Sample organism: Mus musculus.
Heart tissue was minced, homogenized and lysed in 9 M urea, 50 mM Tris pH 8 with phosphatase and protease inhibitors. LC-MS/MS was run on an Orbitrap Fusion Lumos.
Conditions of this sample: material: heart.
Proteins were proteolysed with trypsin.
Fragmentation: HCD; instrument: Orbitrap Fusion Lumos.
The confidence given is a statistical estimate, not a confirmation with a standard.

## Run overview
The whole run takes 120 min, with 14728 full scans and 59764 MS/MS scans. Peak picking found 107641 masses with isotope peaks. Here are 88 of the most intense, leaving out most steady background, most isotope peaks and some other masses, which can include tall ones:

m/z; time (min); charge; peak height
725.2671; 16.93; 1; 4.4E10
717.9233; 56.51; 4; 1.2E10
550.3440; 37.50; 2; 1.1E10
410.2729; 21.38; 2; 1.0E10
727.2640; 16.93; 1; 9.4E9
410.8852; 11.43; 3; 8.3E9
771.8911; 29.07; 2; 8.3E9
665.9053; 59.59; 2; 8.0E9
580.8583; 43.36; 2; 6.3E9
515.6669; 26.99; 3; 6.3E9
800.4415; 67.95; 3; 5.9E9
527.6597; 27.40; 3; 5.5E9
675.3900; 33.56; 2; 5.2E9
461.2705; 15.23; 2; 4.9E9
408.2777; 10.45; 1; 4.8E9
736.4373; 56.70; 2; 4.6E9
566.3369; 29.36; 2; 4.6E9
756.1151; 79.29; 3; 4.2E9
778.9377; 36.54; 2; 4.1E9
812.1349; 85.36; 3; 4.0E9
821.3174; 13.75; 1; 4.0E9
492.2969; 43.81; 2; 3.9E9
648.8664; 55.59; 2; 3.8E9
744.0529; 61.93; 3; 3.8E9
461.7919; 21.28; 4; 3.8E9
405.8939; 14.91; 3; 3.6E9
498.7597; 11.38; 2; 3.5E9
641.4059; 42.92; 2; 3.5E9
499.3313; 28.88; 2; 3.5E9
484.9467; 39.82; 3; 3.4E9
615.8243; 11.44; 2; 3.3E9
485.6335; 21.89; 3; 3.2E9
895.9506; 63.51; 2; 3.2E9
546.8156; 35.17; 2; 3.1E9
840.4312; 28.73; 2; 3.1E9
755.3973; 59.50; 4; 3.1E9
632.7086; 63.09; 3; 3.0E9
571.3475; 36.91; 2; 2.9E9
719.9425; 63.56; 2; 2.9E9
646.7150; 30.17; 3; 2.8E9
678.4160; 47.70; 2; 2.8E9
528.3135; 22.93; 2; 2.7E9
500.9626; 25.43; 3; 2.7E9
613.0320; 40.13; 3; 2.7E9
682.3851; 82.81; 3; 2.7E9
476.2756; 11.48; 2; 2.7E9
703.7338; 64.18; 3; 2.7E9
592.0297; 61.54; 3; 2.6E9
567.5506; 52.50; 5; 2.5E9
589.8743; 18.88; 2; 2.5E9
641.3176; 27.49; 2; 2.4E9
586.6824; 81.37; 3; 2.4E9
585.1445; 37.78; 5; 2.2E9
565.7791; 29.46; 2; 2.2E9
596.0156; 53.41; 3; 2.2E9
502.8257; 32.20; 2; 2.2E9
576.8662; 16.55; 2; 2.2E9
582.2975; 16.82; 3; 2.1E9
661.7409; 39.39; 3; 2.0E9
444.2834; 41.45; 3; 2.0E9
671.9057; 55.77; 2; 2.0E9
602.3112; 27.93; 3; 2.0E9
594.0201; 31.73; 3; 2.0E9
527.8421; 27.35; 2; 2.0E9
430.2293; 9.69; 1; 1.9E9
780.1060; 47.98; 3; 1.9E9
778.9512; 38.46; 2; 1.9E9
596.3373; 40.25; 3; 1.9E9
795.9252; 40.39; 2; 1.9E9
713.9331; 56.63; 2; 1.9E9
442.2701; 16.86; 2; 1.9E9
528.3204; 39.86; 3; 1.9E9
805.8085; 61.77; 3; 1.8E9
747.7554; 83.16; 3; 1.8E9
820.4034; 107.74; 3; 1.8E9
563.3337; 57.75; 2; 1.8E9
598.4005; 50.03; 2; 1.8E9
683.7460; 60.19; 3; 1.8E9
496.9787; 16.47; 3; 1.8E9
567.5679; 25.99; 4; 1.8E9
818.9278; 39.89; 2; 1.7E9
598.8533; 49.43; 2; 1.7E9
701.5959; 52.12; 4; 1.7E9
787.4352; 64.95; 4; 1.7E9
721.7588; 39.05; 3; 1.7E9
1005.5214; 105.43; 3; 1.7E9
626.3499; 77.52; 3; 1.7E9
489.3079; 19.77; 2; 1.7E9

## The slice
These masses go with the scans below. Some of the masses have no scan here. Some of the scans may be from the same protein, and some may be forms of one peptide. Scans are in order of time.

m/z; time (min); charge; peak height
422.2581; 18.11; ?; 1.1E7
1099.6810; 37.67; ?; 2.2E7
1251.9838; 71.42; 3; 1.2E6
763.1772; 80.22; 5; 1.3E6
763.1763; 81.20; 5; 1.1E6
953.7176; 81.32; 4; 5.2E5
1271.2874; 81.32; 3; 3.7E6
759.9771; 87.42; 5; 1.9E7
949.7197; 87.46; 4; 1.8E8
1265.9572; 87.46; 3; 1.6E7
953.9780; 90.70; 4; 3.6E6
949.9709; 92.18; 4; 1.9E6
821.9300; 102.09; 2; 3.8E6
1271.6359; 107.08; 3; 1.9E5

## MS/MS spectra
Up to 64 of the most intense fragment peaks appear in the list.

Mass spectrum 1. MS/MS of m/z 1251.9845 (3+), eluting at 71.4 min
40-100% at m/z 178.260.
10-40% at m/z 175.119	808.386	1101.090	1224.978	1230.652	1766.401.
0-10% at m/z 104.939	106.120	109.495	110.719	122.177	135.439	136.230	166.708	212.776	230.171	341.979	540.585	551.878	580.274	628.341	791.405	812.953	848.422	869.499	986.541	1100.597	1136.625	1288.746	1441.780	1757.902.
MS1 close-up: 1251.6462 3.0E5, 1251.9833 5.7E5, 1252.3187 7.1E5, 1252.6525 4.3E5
Identified fragments:
175.119: y1 +R
628.341: y6
791.405: y7 +Y
580.274: b2 +(tmtpro)-C(cam)D
808.386: b4 +ID
812.953: b8^2
869.499: b9^2 +L
986.541: b11^2 +YA
1100.597: b13^2 +NN
1101.090: b13^2 iso1
Sequence: (tmtpro)-C(cam)DIDIRK(tmtpro)DLYANNVLSGGTTM(ox)YPGIADR at M+1
Probability: 85%

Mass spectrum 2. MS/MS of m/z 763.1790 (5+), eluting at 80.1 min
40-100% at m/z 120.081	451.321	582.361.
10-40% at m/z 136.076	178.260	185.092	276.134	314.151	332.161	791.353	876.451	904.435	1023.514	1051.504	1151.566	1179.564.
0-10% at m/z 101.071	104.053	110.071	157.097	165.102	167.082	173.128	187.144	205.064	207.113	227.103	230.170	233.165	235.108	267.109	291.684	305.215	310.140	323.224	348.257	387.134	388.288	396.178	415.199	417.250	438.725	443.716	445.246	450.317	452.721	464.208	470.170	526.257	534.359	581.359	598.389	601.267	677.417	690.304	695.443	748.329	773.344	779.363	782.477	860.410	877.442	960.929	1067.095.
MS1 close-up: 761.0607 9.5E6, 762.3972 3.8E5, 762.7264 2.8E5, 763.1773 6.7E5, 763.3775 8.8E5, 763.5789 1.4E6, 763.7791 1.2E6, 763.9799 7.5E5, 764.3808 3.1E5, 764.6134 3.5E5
Identified fragments:
451.321: y1 +K(tmtpro)
582.361: y2 +M
291.684: y2^2
695.443: y3 +I
782.477: y4 +S
1151.566: y18^2
464.208: b3 +FRC(cam)
690.304: b5 +PE
791.353: b6 +T
396.178: b6^2
904.435: b7 +L
452.721: b7^2
1051.504: b8 +F
526.257: b8^2
1179.564: b9 +Q
876.451: y13-NH3^2
773.344: b6-H2O
443.716: b7-H2O^2
1023.514: a8
157.097: int(PS-CO)
167.082: int(PS-H2O)
185.092: int(PS)
205.064: int(GM(ox))
207.113: int(SF-CO)
227.103: int(PE)
235.108: int(SF)
267.109: int(HE)
276.134: int(FQ)
314.151: int(PSF-H2O)
332.161: int(PSF)
387.134: int(C(cam)PE)
445.246: int(PSFI)
101.071: imm(Q)
104.053: imm(M)
110.071: imm(H)
120.081: imm(F)
136.076: imm(Y)
305.215: tag ion
Sequence: FRC(cam)PETLFQPSFIGM(ox)ESAGIHETTYNSIMK(tmtpro)
Probability: 75%
Close rivals: FRC(cam)PETLFQPSFIGMESAGIH(ox)ETTYNSIMK(tmtpro) (confidence 10%)

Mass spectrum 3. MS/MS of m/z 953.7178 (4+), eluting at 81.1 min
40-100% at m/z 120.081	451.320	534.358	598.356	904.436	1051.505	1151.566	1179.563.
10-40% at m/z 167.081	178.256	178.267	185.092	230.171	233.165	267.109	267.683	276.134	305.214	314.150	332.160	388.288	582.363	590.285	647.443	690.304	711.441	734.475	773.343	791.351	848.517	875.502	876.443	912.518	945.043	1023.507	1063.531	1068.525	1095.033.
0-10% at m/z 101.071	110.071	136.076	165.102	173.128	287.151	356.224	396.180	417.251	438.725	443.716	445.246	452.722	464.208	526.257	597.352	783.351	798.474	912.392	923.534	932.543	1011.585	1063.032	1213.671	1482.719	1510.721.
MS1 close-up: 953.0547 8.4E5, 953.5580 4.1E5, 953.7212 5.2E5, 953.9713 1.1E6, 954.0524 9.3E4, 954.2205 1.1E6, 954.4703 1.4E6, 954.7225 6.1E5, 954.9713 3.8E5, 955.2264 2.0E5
Identified fragments:
451.320: y1 +K(tmtpro)
598.356: y2 +M(ox)
711.441: y3 +I
356.224: y3^2
798.474: y4 +S
912.518: y5 +N
1095.033: y17^2
1151.566: y18^2 +I
464.208: b3 +FRC(cam)
690.304: b5 +PE
791.351: b6 +T
396.180: b6^2
904.436: b7 +L
452.722: b7^2
1051.505: b8 +F
526.257: b8^2
1179.563: b9 +Q
590.285: b9^2
1510.721: b12 +PSF
534.358: y2-CH4SO
647.443: y3-CH4SO
734.475: y4-CH4SO
848.517: y5-CH4SO
1011.585: y6-CH4SO
1213.671: y8-CH4SO
1063.032: y17-CH4SO^2
287.151: b2-NH3
773.343: b6-H2O
443.716: b7-H2O^2
876.443: a7
1023.507: a8
1482.719: a12
167.081: int(PS-H2O)
185.092: int(PS)
267.109: int(HE)
276.134: int(FQ)
314.150: int(PSF-H2O)
332.160: int(PSF)
445.246: int(PSFI)
101.071: imm(Q)
110.071: imm(H)
120.081: imm(F)
136.076: imm(Y)
305.214: tag ion
1063.531: y17-CH4SO^2 iso1
Sequence: FRC(cam)PETLFQPSFIGMESAGIHETTYNSIM(ox)K(tmtpro)
Probability: 90%

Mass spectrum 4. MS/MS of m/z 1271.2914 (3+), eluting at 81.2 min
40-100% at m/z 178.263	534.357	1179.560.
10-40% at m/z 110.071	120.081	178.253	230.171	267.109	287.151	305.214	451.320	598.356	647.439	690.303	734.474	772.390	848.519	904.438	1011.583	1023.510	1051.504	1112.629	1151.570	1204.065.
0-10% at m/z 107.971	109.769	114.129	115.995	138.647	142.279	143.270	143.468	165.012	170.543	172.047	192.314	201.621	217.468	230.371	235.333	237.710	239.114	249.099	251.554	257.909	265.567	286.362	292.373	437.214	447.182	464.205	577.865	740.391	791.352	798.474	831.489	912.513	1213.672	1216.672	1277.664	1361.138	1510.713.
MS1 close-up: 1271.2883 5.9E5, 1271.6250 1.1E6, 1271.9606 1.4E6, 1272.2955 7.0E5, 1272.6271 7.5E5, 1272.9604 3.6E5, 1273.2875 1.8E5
Same neutral mass as scan 3, in a different charge state and at about the same time. Recurring here: that scan's b8, b9, b12, y1, y2, y4, y5 and y18^2.
Identified fragments:
451.320: y1 +K(tmtpro)
598.356: y2 +M(ox)
798.474: y4 +SI
912.513: y5 +N
1277.664: y8 +TTY
772.390: y10^2 +HE
1151.570: y18^2
464.205: b3 +FRC(cam)
690.303: b5 +PE
791.352: b6 +T
904.438: b7 +L
1051.504: b8 +F
1179.560: b9 +Q
1510.713: b12 +PSF
534.357: y2-CH4SO
647.439: y3-CH4SO
734.474: y4-CH4SO
848.519: y5-CH4SO
1011.583: y6-CH4SO
1112.629: y7-CH4SO
1213.672: y8-CH4SO
740.391: y10-CH4SO^2
287.151: b2-NH3
447.182: b3-NH3
1023.510: a8
239.114: int(HE-CO)
249.099: int(HE-H2O)
267.109: int(HE)
437.214: int(GIHE)
110.071: imm(H)
120.081: imm(F)
305.214: tag ion
Sequence: FRC(cam)PETLFQPSFIGMESAGIHETTYNSIM(ox)K(tmtpro)
Probability: 90%

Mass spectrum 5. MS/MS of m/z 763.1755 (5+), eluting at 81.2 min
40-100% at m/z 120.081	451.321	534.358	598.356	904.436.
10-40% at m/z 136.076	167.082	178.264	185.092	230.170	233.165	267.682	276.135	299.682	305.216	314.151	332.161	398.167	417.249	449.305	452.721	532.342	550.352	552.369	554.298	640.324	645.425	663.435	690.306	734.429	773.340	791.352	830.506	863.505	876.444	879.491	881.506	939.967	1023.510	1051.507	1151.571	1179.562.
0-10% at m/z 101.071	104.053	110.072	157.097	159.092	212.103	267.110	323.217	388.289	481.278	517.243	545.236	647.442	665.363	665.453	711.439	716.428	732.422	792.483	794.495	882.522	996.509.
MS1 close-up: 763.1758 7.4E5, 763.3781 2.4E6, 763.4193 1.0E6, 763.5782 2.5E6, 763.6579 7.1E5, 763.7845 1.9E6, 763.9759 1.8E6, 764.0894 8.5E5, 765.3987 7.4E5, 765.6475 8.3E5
The same neutral mass as scan 3, in a different charge state and at about the same time. Shared peaks include that scan's b7, b7^2, b8, b9, y1, y2, y3 and y18^2.
Identified fragments:
451.321: y1 +K(tmtpro)
598.356: y2 +M(ox)
299.682: y2^2
711.439: y3 +I
1151.571: y18^2
690.306: b5
791.352: b6 +T
904.436: b7 +L
452.721: b7^2
1051.507: b8 +F
1179.562: b9 +Q
534.358: y2-CH4SO
267.682: y2-CH4SO^2
647.442: y3-CH4SO
773.340: b6-H2O
876.444: a7
1023.510: a8
314.151: int(PSF-H2O)
332.161: int(PSF)
101.071: imm(Q)
104.053: imm(M)
110.072: imm(H)
120.081: imm(F)
136.076: imm(Y)
305.216: tag ion
Sequence: FRC(cam)PETLFQPSFIGMESAGIHETTYNSIM(ox)K(tmtpro)
Probability: 90%

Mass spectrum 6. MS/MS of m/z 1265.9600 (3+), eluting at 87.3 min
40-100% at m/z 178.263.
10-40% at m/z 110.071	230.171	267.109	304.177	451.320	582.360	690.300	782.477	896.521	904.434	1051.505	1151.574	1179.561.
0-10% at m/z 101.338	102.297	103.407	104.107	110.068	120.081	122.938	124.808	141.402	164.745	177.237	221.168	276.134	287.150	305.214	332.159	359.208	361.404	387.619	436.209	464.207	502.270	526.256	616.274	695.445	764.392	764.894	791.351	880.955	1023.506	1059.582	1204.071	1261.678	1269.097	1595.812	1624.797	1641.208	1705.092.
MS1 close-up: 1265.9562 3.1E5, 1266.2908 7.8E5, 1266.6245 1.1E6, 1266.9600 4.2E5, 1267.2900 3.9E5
Compared with scan 5, the neutral mass is about 15.98 Da lighter. Recurring here: that scan's b5, b6, b7, b8, b9 and y1. Moved by the same mass: scan 5's y2 to 582.360, y3 to 695.445.
Identified fragments:
451.320: y1 +K(tmtpro)
582.360: y2 +M
695.445: y3 +I
782.477: y4 +S
896.521: y5 +N
1059.582: y6 +Y
1261.678: y8 +TT
764.392: y10^2 +HE
304.177: b2 +FR
464.207: b3 +C(cam)
690.300: b5 +PE
791.351: b6 +T
904.434: b7 +L
1051.505: b8 +F
526.256: b8^2
1179.561: b9 +Q
287.150: b2-NH3
436.209: a3
1023.506: a8
1151.574: a9
267.109: int(HE)
276.134: int(FQ)
332.159: int(PSF)
502.270: int(PSFIG)
110.071: imm(H)
120.081: imm(F)
305.214: tag ion
764.894: y10^2 iso1
Sequence: FRC(cam)PETLFQPSFIGMESAGIHETTYNSIMK(tmtpro)
Probability: 99%

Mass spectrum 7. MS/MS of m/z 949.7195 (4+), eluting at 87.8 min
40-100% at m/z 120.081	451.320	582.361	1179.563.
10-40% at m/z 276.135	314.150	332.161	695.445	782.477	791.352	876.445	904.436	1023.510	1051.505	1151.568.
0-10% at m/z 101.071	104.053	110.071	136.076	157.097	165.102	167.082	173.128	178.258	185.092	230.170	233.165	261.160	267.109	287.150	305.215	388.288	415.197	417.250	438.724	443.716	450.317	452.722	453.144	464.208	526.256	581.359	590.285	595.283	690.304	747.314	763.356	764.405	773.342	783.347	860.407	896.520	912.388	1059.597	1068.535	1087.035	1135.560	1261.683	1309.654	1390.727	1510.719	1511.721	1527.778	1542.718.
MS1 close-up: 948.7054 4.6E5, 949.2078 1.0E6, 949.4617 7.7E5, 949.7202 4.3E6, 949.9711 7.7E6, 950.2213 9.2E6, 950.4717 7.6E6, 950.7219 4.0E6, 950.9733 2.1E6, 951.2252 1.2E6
The same neutral mass as scan 6, in a different charge state. Shared peaks include scan 6's b8^2, b9, y1, y2, y3, y4, y5 and y8.
Identified fragments:
451.320: y1 +K(tmtpro)
582.361: y2 +M
695.445: y3 +I
782.477: y4 +S
896.520: y5 +N
1261.683: y8 +TTY
1390.727: y9 +E
1527.778: y10 +H
1087.035: y17^2
464.208: b3 +FRC(cam)
690.304: b5 +PE
791.352: b6 +T
904.436: b7 +L
452.722: b7^2
1051.505: b8 +F
526.256: b8^2
1179.563: b9 +Q
590.285: b9^2
1510.719: b12 +PSF
876.445: y13-NH3^2
287.150: b2-NH3
773.342: b6-H2O
443.716: b7-H2O^2
763.356: a6
1023.510: a8
1151.568: a9
157.097: int(PS-CO)
167.082: int(PS-H2O)
185.092: int(PS)
233.165: int(LF-CO)
261.160: int(LF)
267.109: int(HE)
276.135: int(FQ)
314.150: int(PSF-H2O)
332.161: int(PSF)
101.071: imm(Q)
104.053: imm(M)
110.071: imm(H)
120.081: imm(F)
136.076: imm(Y)
305.215: tag ion
1511.721: b12 iso1
Sequence: FRC(cam)PETLFQPSFIGMESAGIHETTYNSIMK(tmtpro)
Probability: 99%

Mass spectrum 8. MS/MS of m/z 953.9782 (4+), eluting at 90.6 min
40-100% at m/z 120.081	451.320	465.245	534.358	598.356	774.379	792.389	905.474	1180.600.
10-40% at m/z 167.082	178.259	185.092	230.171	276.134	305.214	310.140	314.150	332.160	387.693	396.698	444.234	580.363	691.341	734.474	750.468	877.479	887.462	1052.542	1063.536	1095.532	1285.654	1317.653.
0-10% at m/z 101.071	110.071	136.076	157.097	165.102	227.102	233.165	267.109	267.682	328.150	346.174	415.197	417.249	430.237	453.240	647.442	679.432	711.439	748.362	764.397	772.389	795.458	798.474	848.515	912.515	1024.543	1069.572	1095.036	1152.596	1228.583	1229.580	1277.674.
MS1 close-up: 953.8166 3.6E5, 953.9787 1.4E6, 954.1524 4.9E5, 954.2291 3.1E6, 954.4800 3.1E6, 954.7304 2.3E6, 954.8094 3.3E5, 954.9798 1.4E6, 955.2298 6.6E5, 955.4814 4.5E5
Relative to scan 4, the neutral mass is about 1.03 Da heavier. Shared peaks include that scan's y1, y2, y4, y5 and y10^2. Shifted by that mass: scan 4's b3 to 465.245 (b1 here), b5 to 691.341 (b3 here), b6 to 792.389 (b4 here), b7 to 905.474 (b5 here), b8 to 1052.542 (b6 here).
Identified fragments:
451.320: y1 +K(tmtpro)
598.356: y2 +M(ox)
711.439: y3 +I
798.474: y4 +S
912.515: y5 +N
772.389: y10^2
1095.036: y17^2
465.245: b1 +(tmtpro)-C(cam)
691.341: b3 +PE
792.389: b4 +T
905.474: b5 +L
1052.542: b6 +F
1180.600: b7 +Q
534.358: y2-CH4SO
647.442: y3-CH4SO
734.474: y4-CH4SO
848.515: y5-CH4SO
774.379: b4-H2O
887.462: b5-H2O
764.397: a4
877.479: a5
1024.543: a6
157.097: int(PS-CO)
167.082: int(PS-H2O)
185.092: int(PS)
227.102: int(PE)
267.109: int(HE)
276.134: int(FQ)
310.140: int(PET-H2O)
314.150: int(PSF-H2O)
328.150: int(PET)
332.160: int(PSF)
101.071: imm(Q)
110.071: imm(H)
120.081: imm(F)
136.076: imm(Y)
305.214: tag ion
1095.532: y17^2 iso1
Sequence: (tmtpro)-C(cam)PETLFQPSFIGMESAGIHETTYNSIM(ox)K(tmtpro)
Probability: 99%

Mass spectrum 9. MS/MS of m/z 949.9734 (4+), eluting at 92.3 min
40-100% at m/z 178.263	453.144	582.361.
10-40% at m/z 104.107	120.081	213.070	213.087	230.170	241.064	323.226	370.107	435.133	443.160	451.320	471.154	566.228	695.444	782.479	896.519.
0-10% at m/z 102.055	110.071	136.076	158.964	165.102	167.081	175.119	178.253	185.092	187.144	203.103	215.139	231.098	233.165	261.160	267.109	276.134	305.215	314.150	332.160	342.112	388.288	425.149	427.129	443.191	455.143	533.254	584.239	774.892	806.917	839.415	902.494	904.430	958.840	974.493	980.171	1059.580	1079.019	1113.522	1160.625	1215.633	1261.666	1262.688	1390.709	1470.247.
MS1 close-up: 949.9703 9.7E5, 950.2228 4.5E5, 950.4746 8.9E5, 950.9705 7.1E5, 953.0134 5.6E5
Compared with scan 6, the neutral mass is about 1.01 Da heavier. Recurring here: that scan's y1, y2, y3, y4, y5, y6 and y8.
Identified fragments:
451.320: y1 +K(tmtpro)
582.361: y2 +M
695.444: y3 +I
782.479: y4 +S
896.519: y5 +N
1059.580: y6 +Y
1160.625: y7 +T
1261.666: y8 +T
1390.709: y9 +E
314.150: int(PSF-H2O)
332.160: int(PSF)
102.055: imm(E)
110.071: imm(H)
120.081: imm(F)
136.076: imm(Y)
305.215: tag ion
Sequence: (tmtpro)-C(cam)PETLFQPSFIGMESAGIHETTYNSIMK(tmtpro)
Probability: 90%

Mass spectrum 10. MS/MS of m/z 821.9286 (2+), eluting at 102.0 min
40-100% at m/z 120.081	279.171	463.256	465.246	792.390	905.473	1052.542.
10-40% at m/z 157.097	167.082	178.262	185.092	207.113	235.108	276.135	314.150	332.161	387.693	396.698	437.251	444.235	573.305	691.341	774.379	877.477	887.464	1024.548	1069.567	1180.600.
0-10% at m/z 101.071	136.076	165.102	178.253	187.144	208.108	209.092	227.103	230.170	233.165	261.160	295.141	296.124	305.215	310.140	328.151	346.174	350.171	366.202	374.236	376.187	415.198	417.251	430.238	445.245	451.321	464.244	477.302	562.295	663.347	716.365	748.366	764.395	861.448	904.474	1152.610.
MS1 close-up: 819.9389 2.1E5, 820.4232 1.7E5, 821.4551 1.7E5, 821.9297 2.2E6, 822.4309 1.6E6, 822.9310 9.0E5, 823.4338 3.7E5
Compared with scan 8, this peptide measures about 2170.04 Da lighter. The peaks in common include that scan's b1, b3, b4, b5, b6 and b7.
Identified fragments:
279.171: y2 +FI
366.202: y3 +S
463.256: y4 +P
465.246: b1 +(tmtpro)-C(cam)
562.295: b2 +P
691.341: b3 +E
792.390: b4 +T
905.473: b5 +L
1052.542: b6 +F
1180.600: b7 +Q
261.160: y2-H2O
445.245: y4-H2O
573.305: y5-H2O
774.379: b4-H2O
887.464: b5-H2O
437.251: a1
663.347: a3
764.395: a4
877.477: a5
1024.548: a6
1152.610: a7
157.097: int(PS-CO)
167.082: int(PS-H2O)
185.092: int(PS)
207.113: int(SF-CO)
209.092: int(PE-H2O)
227.103: int(PE)
235.108: int(SF)
276.135: int(FQ)
310.140: int(PET-H2O)
314.150: int(PSF-H2O)
328.151: int(PET)
332.161: int(PSF)
716.365: int(PETLFQ)
101.071: imm(Q)
120.081: imm(F)
305.215: tag ion
Sequence: (tmtpro)-C(cam)PETLFQPSFI
Probability: 99%

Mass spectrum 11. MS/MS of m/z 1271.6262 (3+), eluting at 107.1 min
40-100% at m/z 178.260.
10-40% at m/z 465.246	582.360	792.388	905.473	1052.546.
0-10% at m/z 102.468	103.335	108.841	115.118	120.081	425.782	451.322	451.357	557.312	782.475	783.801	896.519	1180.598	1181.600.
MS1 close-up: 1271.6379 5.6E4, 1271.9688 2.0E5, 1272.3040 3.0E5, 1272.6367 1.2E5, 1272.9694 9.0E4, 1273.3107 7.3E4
Same neutral mass as scan 8, at another charge, but 16 min later. A modification may sit on another residue here, which would move the fragments between the two sites. The peaks in common include that scan's b1, b4, b5, b6, b7 and y1.
Identified fragments:
451.322: y1 +K(tmtpro)
582.360: y2 +M
782.475: y4 +SI
896.519: y5 +N
465.246: b1 +(tmtpro)-C(cam)
792.388: b4 +PET
905.473: b5 +L
1052.546: b6 +F
1180.598: b7 +Q
120.081: imm(F)
1181.600: b7 iso1
Sequence: (tmtpro)-C(cam)PETLFQPSFIGM(ox)ESAGIHETTYNSIMK(tmtpro)
Probability: 90%

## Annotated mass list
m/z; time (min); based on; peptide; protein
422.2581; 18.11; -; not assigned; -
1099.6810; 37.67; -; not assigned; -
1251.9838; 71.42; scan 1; (tmtpro)-C(cam)DIDIRK(tmtpro)DLYANNVLSGGTTM(ox)YPGIADR at M+1; Actc1 (or a close relative)
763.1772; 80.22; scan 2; FRC(cam)PETLFQPSFIGM(ox)ESAGIHETTYNSIMK(tmtpro) (site uncertain); Actc1 (or a close relative)
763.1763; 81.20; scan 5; FRC(cam)PETLFQPSFIGMESAGIHETTYNSIM(ox)K(tmtpro); Actc1 (or a close relative)
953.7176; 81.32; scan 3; FRC(cam)PETLFQPSFIGMESAGIHETTYNSIM(ox)K(tmtpro); Actc1 (or a close relative)
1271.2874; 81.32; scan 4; FRC(cam)PETLFQPSFIGMESAGIHETTYNSIM(ox)K(tmtpro); Actc1 (or a close relative)
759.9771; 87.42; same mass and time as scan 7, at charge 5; FRC(cam)PETLFQPSFIGMESAGIHETTYNSIMK(tmtpro); Actc1 (or a close relative)
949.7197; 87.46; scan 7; FRC(cam)PETLFQPSFIGMESAGIHETTYNSIMK(tmtpro); Actc1 (or a close relative)
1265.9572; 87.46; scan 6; FRC(cam)PETLFQPSFIGMESAGIHETTYNSIMK(tmtpro); Actc1 (or a close relative)
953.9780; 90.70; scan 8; (tmtpro)-C(cam)PETLFQPSFIGMESAGIHETTYNSIM(ox)K(tmtpro); Actc1 (or a close relative)
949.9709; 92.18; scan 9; (tmtpro)-C(cam)PETLFQPSFIGMESAGIHETTYNSIMK(tmtpro); Actc1 (or a close relative)
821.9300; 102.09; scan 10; (tmtpro)-C(cam)PETLFQPSFI; Actc1 (or a close relative)
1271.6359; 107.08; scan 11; (tmtpro)-C(cam)PETLFQPSFIGM(ox)ESAGIHETTYNSIMK(tmtpro); Actc1 (or a close relative)

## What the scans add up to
- Scans 1, 2, 3, 4, 5, 6, 7, 8, 9, 10 and 11: 4 peptides of Actin, alpha cardiac muscle 1 (Actc1, P68033). These scans cover residues 257-314 of its 377 residues. Each could also come from a close relative.